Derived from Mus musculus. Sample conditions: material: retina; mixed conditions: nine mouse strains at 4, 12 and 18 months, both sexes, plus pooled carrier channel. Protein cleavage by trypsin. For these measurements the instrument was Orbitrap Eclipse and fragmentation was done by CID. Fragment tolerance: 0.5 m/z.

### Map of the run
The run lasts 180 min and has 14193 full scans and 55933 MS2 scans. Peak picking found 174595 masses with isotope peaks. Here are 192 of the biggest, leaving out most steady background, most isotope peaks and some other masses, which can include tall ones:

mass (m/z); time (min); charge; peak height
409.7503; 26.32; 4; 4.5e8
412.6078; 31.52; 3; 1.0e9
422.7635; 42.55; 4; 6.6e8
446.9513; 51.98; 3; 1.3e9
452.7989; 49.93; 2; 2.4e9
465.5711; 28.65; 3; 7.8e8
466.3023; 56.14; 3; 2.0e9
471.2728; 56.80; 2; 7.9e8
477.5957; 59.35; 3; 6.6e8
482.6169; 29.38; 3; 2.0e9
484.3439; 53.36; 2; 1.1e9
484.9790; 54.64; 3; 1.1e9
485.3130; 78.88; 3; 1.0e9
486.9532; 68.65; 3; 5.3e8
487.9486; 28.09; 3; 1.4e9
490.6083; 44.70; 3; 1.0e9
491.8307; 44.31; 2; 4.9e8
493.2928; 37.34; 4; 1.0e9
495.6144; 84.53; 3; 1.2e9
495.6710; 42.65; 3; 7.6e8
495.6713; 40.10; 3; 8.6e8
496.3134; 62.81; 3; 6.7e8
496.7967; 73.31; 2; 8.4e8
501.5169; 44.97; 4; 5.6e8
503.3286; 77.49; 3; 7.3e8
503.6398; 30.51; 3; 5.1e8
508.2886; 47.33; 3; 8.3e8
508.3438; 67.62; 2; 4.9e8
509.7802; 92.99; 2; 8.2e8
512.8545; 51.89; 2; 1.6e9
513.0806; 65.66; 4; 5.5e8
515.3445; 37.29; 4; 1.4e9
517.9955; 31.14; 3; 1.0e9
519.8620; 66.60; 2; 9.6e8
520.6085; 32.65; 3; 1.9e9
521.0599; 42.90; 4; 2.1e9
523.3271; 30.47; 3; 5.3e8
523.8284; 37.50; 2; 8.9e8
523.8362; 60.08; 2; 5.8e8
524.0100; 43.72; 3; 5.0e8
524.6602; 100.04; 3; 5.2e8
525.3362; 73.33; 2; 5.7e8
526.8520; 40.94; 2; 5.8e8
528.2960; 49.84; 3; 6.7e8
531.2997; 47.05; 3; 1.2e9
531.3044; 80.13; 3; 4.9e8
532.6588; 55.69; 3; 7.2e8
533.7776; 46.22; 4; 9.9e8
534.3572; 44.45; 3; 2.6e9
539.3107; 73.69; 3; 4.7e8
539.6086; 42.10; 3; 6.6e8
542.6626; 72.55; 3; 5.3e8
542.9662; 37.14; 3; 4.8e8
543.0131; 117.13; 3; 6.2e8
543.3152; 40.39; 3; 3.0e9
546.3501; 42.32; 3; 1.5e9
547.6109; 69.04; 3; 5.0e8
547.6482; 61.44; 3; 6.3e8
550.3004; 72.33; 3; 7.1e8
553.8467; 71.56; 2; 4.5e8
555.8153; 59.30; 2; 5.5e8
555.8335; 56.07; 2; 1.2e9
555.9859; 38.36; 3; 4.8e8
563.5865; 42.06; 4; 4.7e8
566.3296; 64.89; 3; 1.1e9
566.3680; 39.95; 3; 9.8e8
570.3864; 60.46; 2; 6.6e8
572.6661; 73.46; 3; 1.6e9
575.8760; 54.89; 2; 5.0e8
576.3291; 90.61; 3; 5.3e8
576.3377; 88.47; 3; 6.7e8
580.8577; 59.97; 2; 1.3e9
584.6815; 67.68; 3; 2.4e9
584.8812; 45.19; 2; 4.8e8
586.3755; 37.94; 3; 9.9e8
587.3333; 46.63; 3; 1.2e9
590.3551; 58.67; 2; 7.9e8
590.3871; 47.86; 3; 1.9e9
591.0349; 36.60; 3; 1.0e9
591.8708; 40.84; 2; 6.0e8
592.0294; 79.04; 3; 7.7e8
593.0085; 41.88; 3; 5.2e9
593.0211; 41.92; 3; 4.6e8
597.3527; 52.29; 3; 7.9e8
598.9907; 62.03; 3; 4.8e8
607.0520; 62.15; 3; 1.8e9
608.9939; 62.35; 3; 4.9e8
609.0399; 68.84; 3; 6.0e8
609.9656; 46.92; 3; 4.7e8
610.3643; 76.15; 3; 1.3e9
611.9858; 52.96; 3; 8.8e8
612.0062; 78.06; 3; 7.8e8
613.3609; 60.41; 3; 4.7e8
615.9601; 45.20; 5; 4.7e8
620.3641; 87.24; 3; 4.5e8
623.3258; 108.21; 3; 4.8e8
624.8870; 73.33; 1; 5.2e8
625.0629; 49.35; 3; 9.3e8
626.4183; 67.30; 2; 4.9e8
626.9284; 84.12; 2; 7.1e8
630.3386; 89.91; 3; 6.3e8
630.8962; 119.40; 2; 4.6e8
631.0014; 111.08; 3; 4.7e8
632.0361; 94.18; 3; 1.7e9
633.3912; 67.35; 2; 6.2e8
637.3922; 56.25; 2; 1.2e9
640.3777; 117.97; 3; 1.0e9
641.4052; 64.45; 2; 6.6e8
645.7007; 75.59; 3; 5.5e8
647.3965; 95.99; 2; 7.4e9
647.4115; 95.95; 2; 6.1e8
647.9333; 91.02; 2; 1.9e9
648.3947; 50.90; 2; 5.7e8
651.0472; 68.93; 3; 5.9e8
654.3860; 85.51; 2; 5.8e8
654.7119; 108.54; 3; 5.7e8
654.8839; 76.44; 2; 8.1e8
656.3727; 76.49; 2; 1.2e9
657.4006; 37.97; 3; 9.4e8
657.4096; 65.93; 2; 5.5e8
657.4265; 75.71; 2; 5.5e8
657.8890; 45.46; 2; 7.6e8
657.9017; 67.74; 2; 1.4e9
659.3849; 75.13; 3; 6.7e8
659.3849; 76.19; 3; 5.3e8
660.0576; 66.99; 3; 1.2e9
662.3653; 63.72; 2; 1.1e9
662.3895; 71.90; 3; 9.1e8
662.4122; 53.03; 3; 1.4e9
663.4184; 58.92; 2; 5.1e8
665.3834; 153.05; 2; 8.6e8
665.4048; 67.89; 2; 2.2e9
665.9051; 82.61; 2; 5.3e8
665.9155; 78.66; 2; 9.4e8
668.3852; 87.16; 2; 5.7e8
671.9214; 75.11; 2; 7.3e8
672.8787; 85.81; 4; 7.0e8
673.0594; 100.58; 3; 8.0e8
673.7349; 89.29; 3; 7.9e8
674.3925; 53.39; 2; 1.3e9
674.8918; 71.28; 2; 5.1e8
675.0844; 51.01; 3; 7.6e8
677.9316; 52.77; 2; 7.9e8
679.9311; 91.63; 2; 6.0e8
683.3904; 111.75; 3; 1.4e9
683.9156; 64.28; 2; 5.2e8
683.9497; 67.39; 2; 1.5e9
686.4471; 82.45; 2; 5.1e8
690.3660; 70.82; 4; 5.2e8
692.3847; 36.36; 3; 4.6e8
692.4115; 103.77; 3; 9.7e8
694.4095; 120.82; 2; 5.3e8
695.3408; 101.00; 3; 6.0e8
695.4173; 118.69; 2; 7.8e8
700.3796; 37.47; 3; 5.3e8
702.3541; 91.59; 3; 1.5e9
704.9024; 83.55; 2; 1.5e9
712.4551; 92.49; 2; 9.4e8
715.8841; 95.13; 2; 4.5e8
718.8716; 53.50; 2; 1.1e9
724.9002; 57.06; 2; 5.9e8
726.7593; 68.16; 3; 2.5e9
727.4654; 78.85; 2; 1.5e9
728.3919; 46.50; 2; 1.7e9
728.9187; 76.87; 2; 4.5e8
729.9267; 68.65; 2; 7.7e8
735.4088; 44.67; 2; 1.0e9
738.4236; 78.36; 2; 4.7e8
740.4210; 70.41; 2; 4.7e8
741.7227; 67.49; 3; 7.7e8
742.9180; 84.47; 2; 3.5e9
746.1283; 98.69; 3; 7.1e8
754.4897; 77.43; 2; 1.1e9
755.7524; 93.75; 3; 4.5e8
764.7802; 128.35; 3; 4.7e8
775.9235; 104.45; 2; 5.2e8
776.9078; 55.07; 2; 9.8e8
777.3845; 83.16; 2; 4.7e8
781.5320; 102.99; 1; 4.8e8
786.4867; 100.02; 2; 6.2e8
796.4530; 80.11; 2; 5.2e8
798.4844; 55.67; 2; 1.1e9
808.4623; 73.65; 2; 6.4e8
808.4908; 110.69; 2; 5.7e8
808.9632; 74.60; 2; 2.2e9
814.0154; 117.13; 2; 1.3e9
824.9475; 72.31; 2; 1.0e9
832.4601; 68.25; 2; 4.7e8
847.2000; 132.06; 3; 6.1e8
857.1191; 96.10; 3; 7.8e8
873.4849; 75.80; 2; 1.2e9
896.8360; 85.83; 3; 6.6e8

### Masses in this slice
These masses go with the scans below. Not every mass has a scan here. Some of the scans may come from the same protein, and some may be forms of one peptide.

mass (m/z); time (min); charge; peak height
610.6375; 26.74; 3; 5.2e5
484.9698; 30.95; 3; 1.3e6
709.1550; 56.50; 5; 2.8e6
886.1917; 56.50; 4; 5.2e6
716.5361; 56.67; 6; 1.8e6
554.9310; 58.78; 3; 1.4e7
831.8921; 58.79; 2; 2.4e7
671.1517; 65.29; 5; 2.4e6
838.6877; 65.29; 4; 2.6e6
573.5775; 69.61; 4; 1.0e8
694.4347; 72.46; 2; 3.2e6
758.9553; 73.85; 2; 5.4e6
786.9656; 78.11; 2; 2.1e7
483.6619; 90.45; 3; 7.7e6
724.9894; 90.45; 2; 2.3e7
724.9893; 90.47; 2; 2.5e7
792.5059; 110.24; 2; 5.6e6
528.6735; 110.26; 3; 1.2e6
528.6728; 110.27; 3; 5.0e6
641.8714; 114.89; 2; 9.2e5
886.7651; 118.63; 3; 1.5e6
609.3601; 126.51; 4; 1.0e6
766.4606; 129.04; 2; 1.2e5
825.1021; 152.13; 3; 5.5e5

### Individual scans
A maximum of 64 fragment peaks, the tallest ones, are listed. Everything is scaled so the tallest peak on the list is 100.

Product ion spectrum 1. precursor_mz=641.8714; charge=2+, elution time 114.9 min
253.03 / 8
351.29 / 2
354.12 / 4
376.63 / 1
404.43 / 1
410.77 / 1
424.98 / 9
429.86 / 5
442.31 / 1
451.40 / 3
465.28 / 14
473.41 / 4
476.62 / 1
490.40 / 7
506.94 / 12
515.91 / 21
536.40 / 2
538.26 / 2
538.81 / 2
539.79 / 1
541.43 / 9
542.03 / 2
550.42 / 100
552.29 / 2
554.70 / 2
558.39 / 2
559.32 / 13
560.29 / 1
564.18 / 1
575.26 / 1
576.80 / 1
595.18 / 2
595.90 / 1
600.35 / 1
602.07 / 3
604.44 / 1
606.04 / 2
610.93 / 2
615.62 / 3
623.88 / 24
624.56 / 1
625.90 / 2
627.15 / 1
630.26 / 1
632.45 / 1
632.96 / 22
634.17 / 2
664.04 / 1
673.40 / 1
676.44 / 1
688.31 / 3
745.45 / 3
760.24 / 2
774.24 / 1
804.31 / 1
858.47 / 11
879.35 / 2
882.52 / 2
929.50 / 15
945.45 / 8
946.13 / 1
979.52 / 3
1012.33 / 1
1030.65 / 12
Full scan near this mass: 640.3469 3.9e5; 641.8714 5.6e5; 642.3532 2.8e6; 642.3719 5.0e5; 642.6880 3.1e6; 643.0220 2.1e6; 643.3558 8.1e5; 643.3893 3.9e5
Likeliest peptide: [TMTpro]-VGNLGLATSF (prob. 0.99)
From: ATP-dependent RNA helicase DDX3X (Ddx3x, Q62167) (or a close relative)
Fragment matches: 632.96 [precursor-H2O(2+)]; 929.50 [b7]; 1030.65 [b8]; 858.47 [b6]; 424.98 [y4]; 253.03 [y2]; 354.12 [y3]; 688.31 [b4]; 745.45 [b5]; 538.26 [y5]

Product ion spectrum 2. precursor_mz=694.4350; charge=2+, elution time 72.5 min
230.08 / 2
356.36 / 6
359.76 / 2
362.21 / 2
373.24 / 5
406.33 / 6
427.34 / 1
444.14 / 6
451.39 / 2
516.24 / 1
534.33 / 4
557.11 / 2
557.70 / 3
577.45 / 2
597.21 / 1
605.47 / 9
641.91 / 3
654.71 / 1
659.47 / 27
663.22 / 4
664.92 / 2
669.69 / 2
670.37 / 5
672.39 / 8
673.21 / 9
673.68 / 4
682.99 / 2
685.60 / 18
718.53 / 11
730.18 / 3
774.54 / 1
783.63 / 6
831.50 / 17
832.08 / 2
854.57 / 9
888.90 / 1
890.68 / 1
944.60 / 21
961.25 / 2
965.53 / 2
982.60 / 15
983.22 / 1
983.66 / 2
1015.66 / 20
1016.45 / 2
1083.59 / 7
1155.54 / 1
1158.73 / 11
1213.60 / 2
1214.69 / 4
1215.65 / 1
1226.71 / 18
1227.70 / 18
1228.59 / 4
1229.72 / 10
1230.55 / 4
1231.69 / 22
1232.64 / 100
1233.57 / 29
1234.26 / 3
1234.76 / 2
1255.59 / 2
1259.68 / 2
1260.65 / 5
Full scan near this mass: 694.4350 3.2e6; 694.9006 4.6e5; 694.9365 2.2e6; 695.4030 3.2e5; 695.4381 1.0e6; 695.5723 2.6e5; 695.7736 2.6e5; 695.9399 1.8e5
Likeliest peptide: [TMTpro]-TQALILAPTR (prob. 0.99)
From: Eukaryotic initiation factor 4A-III (Eif4a3, Q91VC3)
Fragment matches: 944.60 [b6]; 1015.66 [b7]; 685.60 [precursor-H2O(2+)]; 831.50 [b5]; 982.60 [y9]; 718.53 [b4]; 854.57 [y8]; 605.47 [b3]; 444.14 [y4]; 406.33 [b1]; 783.63 [y7]; 670.37 [y6]; 373.24 [y3]; 534.33 [b2]; 577.45 [a3]

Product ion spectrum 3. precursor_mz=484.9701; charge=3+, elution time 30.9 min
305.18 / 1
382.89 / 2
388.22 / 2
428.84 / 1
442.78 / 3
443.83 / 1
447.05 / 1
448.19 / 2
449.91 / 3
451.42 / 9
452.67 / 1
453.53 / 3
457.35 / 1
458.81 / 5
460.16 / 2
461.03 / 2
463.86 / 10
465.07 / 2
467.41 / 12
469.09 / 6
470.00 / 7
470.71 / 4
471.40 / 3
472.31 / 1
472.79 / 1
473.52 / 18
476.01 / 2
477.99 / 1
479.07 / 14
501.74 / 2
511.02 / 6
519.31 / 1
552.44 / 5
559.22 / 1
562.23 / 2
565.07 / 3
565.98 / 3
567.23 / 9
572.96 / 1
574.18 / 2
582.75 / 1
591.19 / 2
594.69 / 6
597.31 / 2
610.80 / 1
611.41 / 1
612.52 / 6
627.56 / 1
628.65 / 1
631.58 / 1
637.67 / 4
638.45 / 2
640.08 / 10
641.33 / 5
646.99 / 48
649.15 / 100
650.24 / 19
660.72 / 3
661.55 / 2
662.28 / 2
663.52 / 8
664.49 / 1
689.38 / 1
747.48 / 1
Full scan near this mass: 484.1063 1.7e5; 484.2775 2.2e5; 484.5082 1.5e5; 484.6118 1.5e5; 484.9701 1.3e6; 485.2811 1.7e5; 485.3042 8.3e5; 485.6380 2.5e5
Likeliest peptide: [TMTpro]-RFVGHTK[TMTpro] (prob. 0.90)
From: Small ribosomal subunit protein RACK1 (Rack1, P68040)
Fragment matches: 479.07 [precursor-H2O(3+)]; 451.42 [y1 or b5(2+)]; 552.44 [y2]; 382.89 [b4(2+)]

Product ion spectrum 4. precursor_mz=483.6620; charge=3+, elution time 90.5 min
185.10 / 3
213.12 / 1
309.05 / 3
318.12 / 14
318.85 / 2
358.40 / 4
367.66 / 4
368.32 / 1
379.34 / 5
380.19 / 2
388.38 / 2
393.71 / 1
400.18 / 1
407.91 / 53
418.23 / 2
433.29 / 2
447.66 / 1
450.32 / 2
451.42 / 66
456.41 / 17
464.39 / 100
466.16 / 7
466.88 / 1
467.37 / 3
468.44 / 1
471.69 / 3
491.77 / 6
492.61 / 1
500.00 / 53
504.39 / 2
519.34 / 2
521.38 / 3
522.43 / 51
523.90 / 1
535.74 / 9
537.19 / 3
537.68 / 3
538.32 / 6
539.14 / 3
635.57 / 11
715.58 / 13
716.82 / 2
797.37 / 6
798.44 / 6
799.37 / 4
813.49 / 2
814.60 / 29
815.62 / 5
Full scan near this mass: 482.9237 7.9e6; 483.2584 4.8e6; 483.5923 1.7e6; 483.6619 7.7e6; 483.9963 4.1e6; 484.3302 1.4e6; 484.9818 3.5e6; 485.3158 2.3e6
Likeliest peptide: [TMTpro]-LTPVVLAK[TMTpro] (prob. 0.99)
From: Dynactin subunit 2 (Dctn2, Q99KJ8)
Fragment matches: 464.39 [b6(2+)]; 451.42 [y1]; 407.91 [b5(2+)]; 500.00 [b7(2+)]; 522.43 [y2]; 814.60 [b5]; 318.12 [y3(2+)]; 715.58 [b4]; 635.57 [y3]; 815.62 [b5 iso1]; 358.40 [b4(2+)]; 418.23 [b1]

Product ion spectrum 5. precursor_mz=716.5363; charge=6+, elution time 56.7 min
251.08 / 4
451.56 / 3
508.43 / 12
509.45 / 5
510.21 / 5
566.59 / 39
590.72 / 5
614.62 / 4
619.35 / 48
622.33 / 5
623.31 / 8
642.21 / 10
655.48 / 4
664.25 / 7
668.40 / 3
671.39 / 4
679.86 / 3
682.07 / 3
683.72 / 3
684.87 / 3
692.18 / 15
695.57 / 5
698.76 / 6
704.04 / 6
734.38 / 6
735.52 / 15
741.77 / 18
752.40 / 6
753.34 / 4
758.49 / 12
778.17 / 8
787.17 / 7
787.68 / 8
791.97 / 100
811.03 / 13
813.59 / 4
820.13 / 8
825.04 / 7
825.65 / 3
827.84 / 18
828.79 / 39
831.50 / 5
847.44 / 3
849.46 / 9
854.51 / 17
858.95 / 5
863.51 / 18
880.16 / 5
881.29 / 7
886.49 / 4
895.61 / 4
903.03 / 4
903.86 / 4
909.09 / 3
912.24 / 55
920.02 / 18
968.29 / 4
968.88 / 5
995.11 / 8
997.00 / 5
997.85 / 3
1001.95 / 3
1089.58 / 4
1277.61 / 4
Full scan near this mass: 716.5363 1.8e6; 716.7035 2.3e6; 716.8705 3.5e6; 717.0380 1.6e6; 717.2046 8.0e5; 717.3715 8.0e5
Likeliest peptide: [TMTpro]-EGQPEEDGK[TMTpro]EDLHEEVGK[TMTpro]EDLHEEDGK[TMTpro] (prob. 0.99)
From: High mobility group nucleosome-binding domain-containing protein 5 (Hmgn5, Q9JL35)
Fragment matches: 912.24 [b11(2+)]; 619.35 [b3]; 566.59 [y7(2+)]; 741.77 [y14(3+)]; 863.51 [y5-H2O or y17(3+)]; 854.51 [b10(2+)]; 735.52 [y4-NH3 or y14-H2O(3+)]; 811.03 [b16(3+)]; 508.43 [y2]; 623.31 [y3]; 734.38 [y4-H2O]; 752.40 [y4]; 509.45 [y2 iso1]; 1089.58 [b7]

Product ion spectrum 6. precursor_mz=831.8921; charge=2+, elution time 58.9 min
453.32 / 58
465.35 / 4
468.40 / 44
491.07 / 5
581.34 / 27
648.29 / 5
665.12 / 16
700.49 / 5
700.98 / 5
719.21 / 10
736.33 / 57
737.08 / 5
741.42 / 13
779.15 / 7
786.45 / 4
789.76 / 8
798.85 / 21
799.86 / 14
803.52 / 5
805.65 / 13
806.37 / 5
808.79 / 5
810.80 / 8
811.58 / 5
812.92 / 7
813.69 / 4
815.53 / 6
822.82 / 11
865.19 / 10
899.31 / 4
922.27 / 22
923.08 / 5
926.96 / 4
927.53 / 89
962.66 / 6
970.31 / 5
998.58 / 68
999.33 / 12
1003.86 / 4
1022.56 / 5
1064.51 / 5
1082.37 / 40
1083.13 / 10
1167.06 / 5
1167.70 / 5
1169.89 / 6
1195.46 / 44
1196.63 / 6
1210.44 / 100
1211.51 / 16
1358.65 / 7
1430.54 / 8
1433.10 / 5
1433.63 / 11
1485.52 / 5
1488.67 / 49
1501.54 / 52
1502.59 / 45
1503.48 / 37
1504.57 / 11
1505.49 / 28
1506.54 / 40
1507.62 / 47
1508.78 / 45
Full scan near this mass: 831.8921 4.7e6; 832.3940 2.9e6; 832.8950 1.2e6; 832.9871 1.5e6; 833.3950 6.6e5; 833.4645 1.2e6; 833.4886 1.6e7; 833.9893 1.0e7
Likeliest peptide: [TMTpro]-YIC[Carbamidomethyl]GEAPDYDR (prob. 0.99)
From: Glutathione S-transferase Mu 5 (Gstm5, P48774)
Fragment matches: 1210.44 [b8]; 927.53 [b5]; 998.58 [b6]; 453.32 [y3]; 736.33 [y6]; 1488.67 [b10]; 468.40 [b1]; 1195.46 [y10]; 1082.37 [y9]; 581.34 [b2]; 922.27 [y8]; 665.12 [y5]; 1211.51 [b8 iso1]; 741.42 [b3]; 822.82 [precursor-H2O(2+)]; 865.19 [y7]; 719.21 [y6-NH3]; 1196.63 [y10 iso1]; 923.08 [y8 iso1]; 648.29 [y5-NH3]; 1064.51 [y9-H2O]

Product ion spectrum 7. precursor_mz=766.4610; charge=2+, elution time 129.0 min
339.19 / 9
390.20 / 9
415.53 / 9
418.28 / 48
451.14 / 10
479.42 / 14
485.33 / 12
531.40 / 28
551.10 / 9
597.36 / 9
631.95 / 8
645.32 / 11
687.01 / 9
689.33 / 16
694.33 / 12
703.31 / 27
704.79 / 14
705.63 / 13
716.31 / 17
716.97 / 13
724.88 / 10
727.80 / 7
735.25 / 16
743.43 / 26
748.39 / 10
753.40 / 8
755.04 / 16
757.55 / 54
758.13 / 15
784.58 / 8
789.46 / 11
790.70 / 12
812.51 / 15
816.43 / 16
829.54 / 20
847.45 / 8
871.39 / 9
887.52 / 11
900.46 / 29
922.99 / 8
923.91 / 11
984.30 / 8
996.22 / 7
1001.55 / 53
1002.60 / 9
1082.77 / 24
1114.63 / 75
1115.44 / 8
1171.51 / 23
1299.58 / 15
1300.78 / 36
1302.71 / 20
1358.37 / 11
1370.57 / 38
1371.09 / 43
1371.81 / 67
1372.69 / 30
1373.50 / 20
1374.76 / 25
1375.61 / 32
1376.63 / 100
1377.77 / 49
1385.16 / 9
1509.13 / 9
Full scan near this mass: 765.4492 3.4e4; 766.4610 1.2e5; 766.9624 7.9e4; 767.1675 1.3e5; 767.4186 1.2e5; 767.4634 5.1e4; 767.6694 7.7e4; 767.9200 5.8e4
Likeliest peptide: [TMTpro]-LINALASLAEGR (prob. 0.99)
From: LisH domain-containing protein ARMC9 (Armc9, Q9D2I5)
Fragment matches: 1114.63 [y11]; 757.55 [precursor-H2O(2+)]; 1001.55 [y10]; 418.28 [b1]; 1300.78 [b10]; 900.46 [b6]; 531.40 [b2]; 703.31 [y7]; 829.54 [b5]; 716.31 [b4]; 816.43 [y8]; 812.51 [b5-NH3]; 645.32 [b3]; 887.52 [y9]; 1002.60 [y10 iso1]; 390.20 [a1]; 1115.44 [y11 iso1]

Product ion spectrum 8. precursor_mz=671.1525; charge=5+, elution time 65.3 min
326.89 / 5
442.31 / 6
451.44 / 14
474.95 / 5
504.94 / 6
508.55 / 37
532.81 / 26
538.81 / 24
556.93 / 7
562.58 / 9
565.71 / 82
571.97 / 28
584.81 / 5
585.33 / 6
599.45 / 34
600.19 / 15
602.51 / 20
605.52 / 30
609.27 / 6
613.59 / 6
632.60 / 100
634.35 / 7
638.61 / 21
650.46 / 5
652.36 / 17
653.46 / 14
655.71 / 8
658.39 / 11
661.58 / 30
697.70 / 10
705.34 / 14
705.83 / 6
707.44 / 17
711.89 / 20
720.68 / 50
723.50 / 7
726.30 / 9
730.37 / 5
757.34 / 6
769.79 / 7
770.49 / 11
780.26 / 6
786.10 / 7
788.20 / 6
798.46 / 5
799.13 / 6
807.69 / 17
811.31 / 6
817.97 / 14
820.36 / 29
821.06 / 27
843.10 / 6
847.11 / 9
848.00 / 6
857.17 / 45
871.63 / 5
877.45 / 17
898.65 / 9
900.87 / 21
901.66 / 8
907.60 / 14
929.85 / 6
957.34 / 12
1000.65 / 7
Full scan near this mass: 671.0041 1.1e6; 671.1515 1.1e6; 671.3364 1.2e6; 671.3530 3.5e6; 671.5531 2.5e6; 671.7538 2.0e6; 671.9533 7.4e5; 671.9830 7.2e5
Likeliest peptide: [TMTpro]-TNHIGHTGYLNTVTVSPDGSLC[Carbamidomethyl]ASGGK[TMTpro] (prob. 0.99)
From: Small ribosomal subunit protein RACK1 (Rack1, P68040)
Fragment matches: 565.71 [y3]; 720.68 [y12(2+)]; 857.17 [b13(2+)]; 508.55 [y2]; 571.97 [b13(3+)]; 638.61 [b15(3+)]; 807.69 [b12(2+)]; 877.45 [b22(3+)]; 652.36 [y4]; 451.44 [y1]; 907.60 [b14(2+)]; 957.34 [b15(2+)]; 770.49 [b4]; 898.65 [b14-H2O(2+)]; 1000.65 [b16(2+)]; 723.50 [y5]; 326.89 [y4(2+)]

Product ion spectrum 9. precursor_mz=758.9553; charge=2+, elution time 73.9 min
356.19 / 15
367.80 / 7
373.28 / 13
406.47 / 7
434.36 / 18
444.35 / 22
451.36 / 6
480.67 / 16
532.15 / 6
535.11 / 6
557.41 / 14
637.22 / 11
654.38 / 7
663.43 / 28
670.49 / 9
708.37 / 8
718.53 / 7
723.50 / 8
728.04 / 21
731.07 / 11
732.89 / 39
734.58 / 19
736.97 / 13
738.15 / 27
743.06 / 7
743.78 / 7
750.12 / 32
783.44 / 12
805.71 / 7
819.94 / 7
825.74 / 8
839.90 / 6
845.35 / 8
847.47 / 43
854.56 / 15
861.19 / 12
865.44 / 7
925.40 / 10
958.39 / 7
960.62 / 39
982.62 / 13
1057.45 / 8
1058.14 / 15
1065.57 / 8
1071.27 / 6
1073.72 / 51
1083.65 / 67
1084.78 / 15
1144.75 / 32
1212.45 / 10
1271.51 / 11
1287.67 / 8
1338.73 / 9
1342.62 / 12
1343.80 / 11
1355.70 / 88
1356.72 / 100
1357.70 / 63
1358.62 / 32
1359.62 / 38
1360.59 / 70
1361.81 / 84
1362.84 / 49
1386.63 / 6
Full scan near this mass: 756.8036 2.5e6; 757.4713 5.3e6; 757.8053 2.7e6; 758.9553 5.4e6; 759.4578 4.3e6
Relative to scan 2, this peptide measures about 129.04 Da heavier. The peaks in common include scan 2's y3, y4, y6, y7, y8 and y9. Shifted by that mass: scan 2's b2 to 663.43 (b3 here), b3 to 734.58 (b4 here), b4 to 847.47 (b5 here), b5 to 960.62 (b6 here), b6 to 1073.72 (b7 here).
Likeliest peptide: [TMTpro]-ETQALILAPTR (prob. 0.99)
From: Eukaryotic initiation factor 4A-III (Eif4a3, Q91VC3)
Fragment matches: 1083.65 [y10]; 1073.72 [b7]; 847.47 [b5]; 960.62 [b6]; 750.12 [precursor-H2O(2+)]; 1144.75 [b8]; 663.43 [b3]; 444.35 [y4]; 734.58 [b4]; 434.36 [b1]; 356.19 [y3-NH3]; 1084.78 [y10 iso1]; 854.56 [y8]; 557.41 [y5]; 373.28 [y3]; 982.62 [y9]; 783.44 [y7]; 670.49 [y6]; 1065.57 [y10-H2O]

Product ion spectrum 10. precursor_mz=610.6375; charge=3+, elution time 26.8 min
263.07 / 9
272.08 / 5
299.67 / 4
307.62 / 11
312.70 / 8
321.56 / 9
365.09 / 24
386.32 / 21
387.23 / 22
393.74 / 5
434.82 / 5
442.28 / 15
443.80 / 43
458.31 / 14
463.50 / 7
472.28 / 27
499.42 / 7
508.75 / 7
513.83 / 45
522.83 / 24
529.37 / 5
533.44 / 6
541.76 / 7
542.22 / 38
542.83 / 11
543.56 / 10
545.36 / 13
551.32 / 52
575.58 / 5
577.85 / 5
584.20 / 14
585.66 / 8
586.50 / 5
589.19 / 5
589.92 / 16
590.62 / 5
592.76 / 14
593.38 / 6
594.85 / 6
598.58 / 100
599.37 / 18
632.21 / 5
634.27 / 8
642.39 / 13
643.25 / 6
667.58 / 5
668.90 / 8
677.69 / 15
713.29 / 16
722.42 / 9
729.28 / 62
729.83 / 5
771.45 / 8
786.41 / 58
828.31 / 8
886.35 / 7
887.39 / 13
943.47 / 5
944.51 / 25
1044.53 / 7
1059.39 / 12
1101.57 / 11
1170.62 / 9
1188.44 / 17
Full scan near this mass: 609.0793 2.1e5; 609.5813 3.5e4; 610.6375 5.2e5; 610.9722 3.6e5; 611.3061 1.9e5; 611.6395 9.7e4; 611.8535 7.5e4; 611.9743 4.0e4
Likeliest peptide: [TMTpro]-HTVEN[Deamidated]GTGPSSAPDR (prob. 0.98)
From: Sodium/potassium/calcium exchanger 3 (Slc24a3, Q99PD7)
Fragment matches: 729.28 [y7]; 786.41 [y8]; 551.32 [b8(2+)]; 513.83 [b7-H2O(2+)]; 443.80 [b5(2+)]; 542.22 [b8-H2O(2+)]; 472.28 [b6(2+)]; 944.51 [y10]; 365.09 [y7(2+)]; 522.83 [b7(2+)]; 387.23 [y3]; 386.32 [b4(2+)]; 1188.44 [y12]; 442.28 [b1]; 458.31 [y4]; 887.39 [y9]; 545.36 [y5]; 642.39 [b3]; 1059.39 [y11]; 1101.57 [b8]; 722.42 [b12(2+)]; 771.45 [b4]; 828.31 [b14(2+)]; 1044.53 [b7]; 886.35 [b5]; 594.85 [y12(2+)]; 943.47 [b6]; 393.74 [y8(2+)]; 632.21 [y6]

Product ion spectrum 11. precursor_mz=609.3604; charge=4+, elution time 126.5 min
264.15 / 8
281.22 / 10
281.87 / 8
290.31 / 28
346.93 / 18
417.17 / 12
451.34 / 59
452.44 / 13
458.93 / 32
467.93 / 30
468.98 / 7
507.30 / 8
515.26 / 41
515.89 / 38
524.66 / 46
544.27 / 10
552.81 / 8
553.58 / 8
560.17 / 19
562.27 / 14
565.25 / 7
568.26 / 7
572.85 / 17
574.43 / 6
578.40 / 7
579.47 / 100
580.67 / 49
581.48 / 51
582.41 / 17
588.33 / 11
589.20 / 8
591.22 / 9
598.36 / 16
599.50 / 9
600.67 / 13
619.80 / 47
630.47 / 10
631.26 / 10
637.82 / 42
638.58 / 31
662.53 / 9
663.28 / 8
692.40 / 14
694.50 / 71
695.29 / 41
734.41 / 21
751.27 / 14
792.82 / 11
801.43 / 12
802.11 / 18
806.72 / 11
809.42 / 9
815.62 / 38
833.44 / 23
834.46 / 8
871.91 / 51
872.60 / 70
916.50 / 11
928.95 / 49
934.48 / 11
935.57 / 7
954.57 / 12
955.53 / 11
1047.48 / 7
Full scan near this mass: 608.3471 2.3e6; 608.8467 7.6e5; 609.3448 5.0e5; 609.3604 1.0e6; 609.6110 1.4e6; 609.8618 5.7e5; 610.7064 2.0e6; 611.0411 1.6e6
Likeliest peptide: [TMTpro]-ENDAVTIQVLNQLIQK[TMTpro] (prob. 0.99)
From: Vacuolar protein sorting-associated protein 35 (Vps35, Q9EQH3)
Fragment matches: 579.47 [y2]; 694.50 [y9(2+) or b10(2+)]; 451.34 [y1]; 871.91 [b13(2+)]; 580.67 [y2 iso1]; 928.95 [b14(2+)]; 637.82 [b9(2+)]; 815.62 [b12(2+)]; 290.31 [y2(2+)]; 833.44 [b5]; 734.41 [b4]; 346.93 [y3(2+)]; 692.40 [y3]; 751.27 [y10(2+) or b11(2+)]; 452.44 [y1 iso1]; 801.43 [y11(2+)]; 916.50 [b6-H2O or y5-NH3]; 934.48 [b6]; 588.33 [b8(2+)]; 630.47 [y8(2+)]; 663.28 [b3]; 834.46 [b5 iso1]; 935.57 [b6 iso1]

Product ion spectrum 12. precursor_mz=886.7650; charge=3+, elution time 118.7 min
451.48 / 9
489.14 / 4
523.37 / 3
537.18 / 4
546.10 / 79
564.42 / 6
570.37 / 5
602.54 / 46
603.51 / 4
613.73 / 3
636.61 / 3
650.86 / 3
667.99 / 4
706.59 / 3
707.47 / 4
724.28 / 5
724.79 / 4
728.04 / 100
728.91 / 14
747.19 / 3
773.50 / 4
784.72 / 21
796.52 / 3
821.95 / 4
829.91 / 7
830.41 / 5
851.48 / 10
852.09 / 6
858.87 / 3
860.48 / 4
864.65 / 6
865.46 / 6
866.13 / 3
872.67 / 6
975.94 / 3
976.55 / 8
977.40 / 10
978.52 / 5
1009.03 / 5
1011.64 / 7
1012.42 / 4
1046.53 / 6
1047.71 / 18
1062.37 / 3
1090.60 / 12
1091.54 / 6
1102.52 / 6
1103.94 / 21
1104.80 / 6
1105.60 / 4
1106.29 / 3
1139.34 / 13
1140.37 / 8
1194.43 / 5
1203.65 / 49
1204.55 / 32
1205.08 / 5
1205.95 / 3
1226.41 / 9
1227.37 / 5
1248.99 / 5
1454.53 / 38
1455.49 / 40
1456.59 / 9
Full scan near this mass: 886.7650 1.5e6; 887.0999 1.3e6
Likeliest peptide: [TMTpro]-LQTTDNLLPMSPEEFDEMSR at M+1 (prob. 0.90)
From: Signal transducer and activator of transcription 1 (Stat1, P42225)
Fragment matches: 728.04 [y12(2+)]; 546.10 [b2]; 1203.65 [b8]; 602.54 [b8(2+)]; 1455.49 [y12 iso1]; 1454.53 [y12]; 1204.55 [b8 iso1]; 784.72 [y13(2+)]; 1047.71 [y18-H2O(2+) or y18-NH3(2+)]; 1139.34 [y9]; 1090.60 [b7]; 977.40 [b6]; 1226.41 [y10]; 1140.37 [y9 iso1]; 1091.54 [b7 iso1]; 978.52 [b6 iso1]; 1227.37 [y10 iso1]; 613.73 [y10(2+)]

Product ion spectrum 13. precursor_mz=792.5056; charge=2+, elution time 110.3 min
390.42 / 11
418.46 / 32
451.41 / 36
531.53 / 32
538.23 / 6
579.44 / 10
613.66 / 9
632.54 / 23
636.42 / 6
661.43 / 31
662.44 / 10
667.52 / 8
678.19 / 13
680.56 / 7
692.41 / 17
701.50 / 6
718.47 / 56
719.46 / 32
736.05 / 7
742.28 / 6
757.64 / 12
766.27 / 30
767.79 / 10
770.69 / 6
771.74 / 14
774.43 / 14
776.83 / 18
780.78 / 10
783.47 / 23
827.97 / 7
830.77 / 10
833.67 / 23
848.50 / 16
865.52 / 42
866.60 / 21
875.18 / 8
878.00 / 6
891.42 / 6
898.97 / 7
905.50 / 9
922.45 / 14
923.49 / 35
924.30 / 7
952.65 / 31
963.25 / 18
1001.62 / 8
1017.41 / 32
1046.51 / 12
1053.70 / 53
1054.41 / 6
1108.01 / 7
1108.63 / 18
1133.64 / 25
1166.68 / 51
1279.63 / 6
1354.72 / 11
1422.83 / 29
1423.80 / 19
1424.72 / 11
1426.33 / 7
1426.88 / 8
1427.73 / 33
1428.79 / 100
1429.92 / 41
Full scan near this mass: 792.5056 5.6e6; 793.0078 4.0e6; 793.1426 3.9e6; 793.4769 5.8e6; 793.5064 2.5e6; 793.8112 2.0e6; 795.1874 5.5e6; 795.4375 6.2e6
Likeliest peptide: [TMTpro]-LLTSFGPLK[TMTpro] (prob. 0.99)
From: Splicing factor U2AF 65 kDa subunit (U2af2, P26369)
Fragment matches: 718.47 [y4]; 1053.70 [y7]; 1166.68 [y8]; 865.52 [y5]; 451.41 [y1]; 923.49 [b6]; 418.46 [b1]; 531.53 [b2]; 661.43 [y3]; 952.65 [y6]; 1133.64 [b8]; 632.54 [b3]; 783.47 [precursor-H2O(2+)]; 848.50 [b5-H2O or y5-NH3]; 390.42 [a1]; 662.44 [y3 iso1]; 905.50 [b6-H2O]; 924.30 [b6 iso1]

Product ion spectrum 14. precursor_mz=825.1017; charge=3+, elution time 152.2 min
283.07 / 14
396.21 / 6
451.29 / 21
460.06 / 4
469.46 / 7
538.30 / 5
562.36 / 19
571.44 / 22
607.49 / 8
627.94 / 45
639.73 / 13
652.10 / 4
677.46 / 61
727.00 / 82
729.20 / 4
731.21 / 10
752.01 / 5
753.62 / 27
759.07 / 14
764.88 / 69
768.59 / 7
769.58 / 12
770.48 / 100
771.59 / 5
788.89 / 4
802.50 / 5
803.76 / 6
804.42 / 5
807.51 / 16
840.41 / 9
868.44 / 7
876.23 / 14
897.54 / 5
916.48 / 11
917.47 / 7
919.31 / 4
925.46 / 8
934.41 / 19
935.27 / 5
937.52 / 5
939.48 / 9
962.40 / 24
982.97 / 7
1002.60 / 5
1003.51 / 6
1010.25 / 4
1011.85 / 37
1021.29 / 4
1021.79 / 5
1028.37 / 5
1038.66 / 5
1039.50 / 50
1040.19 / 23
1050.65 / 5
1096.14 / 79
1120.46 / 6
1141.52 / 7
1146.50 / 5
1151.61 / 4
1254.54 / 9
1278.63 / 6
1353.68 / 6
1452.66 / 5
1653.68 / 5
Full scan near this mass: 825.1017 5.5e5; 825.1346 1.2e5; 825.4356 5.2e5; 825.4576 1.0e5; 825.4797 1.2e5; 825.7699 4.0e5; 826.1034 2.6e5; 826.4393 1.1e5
Likeliest peptide: [TMTpro]-YSPDC[Carbamidomethyl]TIIVVSNPVDILTY (prob. 0.90)
From: L-lactate dehydrogenase B chain (Ldhb, P16125)
Fragment matches: 770.48 [b11(2+)]; 727.00 [b10(2+)]; 1096.14 [b17(2+)]; 677.46 [b9(2+)]; 1039.50 [b16(2+)]; 627.94 [b8(2+)]; 571.44 [b7(2+)]; 934.41 [y8]; 283.07 [y2]; 876.23 [b13(2+)]; 916.48 [y8-H2O or b14-H2O(2+)]; 1254.54 [b8]; 925.46 [b14(2+)]; 982.97 [b15(2+)]; 1141.52 [b7]; 1120.46 [y10]; 396.21 [y3]; 1353.68 [b9]; 1028.37 [b6]; 935.27 [y8 iso1]; 1452.66 [b10]; 1146.50 [b18(2+)]; 1653.68 [b12]; 802.50 [y7-H2O]; 1021.29 [y9]

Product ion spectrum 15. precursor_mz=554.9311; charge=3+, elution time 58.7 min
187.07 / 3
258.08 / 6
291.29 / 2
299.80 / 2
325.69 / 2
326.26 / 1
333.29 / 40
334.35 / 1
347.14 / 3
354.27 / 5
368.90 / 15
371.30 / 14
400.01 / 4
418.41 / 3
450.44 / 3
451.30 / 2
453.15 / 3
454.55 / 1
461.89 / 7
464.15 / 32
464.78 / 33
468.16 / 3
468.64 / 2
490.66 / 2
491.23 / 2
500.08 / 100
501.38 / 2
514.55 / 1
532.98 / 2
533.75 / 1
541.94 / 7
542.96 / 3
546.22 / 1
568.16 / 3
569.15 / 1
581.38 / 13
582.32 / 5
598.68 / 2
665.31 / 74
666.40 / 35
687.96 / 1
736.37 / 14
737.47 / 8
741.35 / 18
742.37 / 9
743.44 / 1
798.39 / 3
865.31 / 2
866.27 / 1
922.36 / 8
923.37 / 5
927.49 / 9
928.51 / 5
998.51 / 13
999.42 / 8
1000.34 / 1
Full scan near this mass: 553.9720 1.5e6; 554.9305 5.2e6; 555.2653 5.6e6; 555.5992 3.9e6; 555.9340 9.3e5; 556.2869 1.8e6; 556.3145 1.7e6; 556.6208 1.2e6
The same neutral mass as scan 6, at another charge and at about the same time. The peaks in common include scan 6's b2, b3, b5, b6, y5, y6, y7 and y8.
Likeliest peptide: [TMTpro]-YIC[Carbamidomethyl]GEAPDYDR (prob. 0.99)
From: Glutathione S-transferase Mu 5 (Gstm5, P48774)
Fragment matches: 500.08 [b6(2+)]; 665.31 [y5]; 333.29 [y5(2+)]; 666.40 [y5 iso1]; 464.15 [b5(2+)]; 741.35 [b3]; 368.90 [y6(2+)]; 371.30 [b3(2+)]; 736.37 [y6]; 998.51 [b6]; 581.38 [b2]; 742.37 [b3 iso1]; 927.49 [b5]; 999.42 [b6 iso1]; 737.47 [y6 iso1]; 922.36 [y8]; 541.94 [y9(2+)]; 461.89 [y8(2+)]; 923.37 [y8 iso1]; 928.51 [b5 iso1]; 582.32 [b2 iso1]; 798.39 [b4]; 568.16 [y4]; 468.16 [b1]; 865.31 [y7]; 866.27 [y7 iso1]; 569.15 [y4 iso1]

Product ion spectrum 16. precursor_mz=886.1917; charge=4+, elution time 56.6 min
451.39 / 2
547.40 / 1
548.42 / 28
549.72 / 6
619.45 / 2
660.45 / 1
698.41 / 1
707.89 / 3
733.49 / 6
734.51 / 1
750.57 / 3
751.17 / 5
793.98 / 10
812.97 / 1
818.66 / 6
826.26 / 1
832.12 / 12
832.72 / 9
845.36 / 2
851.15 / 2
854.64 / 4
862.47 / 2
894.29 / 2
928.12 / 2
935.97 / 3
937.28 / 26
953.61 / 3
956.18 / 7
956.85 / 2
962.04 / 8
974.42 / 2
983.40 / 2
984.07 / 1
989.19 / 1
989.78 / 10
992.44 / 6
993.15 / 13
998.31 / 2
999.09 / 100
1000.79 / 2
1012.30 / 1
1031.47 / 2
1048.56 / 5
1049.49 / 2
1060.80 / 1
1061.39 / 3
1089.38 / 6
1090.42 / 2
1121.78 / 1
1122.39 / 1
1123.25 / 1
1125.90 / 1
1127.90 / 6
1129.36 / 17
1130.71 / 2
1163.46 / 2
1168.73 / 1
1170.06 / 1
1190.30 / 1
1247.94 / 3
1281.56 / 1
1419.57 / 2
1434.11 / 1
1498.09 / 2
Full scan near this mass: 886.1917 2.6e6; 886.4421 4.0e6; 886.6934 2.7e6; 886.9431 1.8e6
Likeliest peptide: [TMTpro]-EGQPEEDGK[TMTpro]EYLHEEDGEEGQPK[TMTpro] (prob. 0.99)
From: High mobility group nucleosome-binding domain-containing protein 5 (Hmgn5, Q9JL35)
Fragment matches: 999.09 [b21(3+)]; 548.42 [y2]; 1129.36 [b8-NH3]; 832.12 [b16(3+)]; 793.98 [b15(3+) or y15-NH3(3+)]; 818.66 [y16(3+)]; 992.44 [b12(2+)]; 1089.38 [b7]; 733.49 [y4]; 1048.56 [y7]; 854.64 [b10(2+)]; 935.97 [b11(2+)]; 707.89 [b13(3+)]; 1247.94 [b16(2+)]; 619.45 [b3]; 1090.42 [b7 iso1]; 1049.49 [y7 iso1]; 734.51 [y4 iso1]

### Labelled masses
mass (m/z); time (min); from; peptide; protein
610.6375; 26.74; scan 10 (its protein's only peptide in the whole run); [TMTpro]-HTVEN[Deamidated]GTGPSSAPDR; Slc24a3 (rests on one peptide)
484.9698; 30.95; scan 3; [TMTpro]-RFVGHTK[TMTpro]; Rack1
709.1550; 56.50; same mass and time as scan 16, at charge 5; [TMTpro]-EGQPEEDGK[TMTpro]EYLHEEDGEEGQPK[TMTpro]; Hmgn5
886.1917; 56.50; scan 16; [TMTpro]-EGQPEEDGK[TMTpro]EYLHEEDGEEGQPK[TMTpro]; Hmgn5
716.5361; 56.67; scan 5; [TMTpro]-EGQPEEDGK[TMTpro]EDLHEEVGK[TMTpro]EDLHEEDGK[TMTpro]; Hmgn5
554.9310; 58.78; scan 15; [TMTpro]-YIC[Carbamidomethyl]GEAPDYDR; Gstm5
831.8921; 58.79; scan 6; [TMTpro]-YIC[Carbamidomethyl]GEAPDYDR; Gstm5
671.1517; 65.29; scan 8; [TMTpro]-TNHIGHTGYLNTVTVSPDGSLC[Carbamidomethyl]ASGGK[TMTpro]; Rack1
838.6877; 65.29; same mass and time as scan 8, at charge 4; [TMTpro]-TNHIGHTGYLNTVTVSPDGSLC[Carbamidomethyl]ASGGK[TMTpro]; Rack1
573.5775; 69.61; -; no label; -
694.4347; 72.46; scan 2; [TMTpro]-TQALILAPTR; Eif4a3
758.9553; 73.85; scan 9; [TMTpro]-ETQALILAPTR; Eif4a3
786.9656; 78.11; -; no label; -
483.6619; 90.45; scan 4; [TMTpro]-LTPVVLAK[TMTpro]; Dctn2
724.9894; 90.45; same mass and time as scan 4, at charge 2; [TMTpro]-LTPVVLAK[TMTpro]; Dctn2
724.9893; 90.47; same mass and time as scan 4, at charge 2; [TMTpro]-LTPVVLAK[TMTpro]; Dctn2
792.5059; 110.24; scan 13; [TMTpro]-LLTSFGPLK[TMTpro]; U2af2
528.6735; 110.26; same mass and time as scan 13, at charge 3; [TMTpro]-LLTSFGPLK[TMTpro]; U2af2
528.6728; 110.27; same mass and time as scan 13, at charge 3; [TMTpro]-LLTSFGPLK[TMTpro]; U2af2
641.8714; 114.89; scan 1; [TMTpro]-VGNLGLATSF; Ddx3x (or a close relative)
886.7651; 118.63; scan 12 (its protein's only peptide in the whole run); [TMTpro]-LQTTDNLLPMSPEEFDEMSR at M+1; Stat1 (rests on one peptide)
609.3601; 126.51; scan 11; [TMTpro]-ENDAVTIQVLNQLIQK[TMTpro]; Vps35
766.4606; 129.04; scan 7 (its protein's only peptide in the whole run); [TMTpro]-LINALASLAEGR; Armc9 (rests on one peptide)
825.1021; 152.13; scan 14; [TMTpro]-YSPDC[Carbamidomethyl]TIIVVSNPVDILTY; Ldhb

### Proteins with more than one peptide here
- Scans 2 and 9: 2 peptides of Eukaryotic initiation factor 4A-III (Eif4a3, Q91VC3). These scans cover residues 106-116 of its 411 residues.
- Scans 3 and 8: 2 peptides of Small ribosomal subunit protein RACK1 (Rack1, P68040). These scans cover residues 100-106 and 186-212 of its 317 residues.
- Scans 5 and 16: 2 peptides of High mobility group nucleosome-binding domain-containing protein 5 (Hmgn5, Q9JL35). These scans cover residues 237-263 and 282-304 of its 406 residues.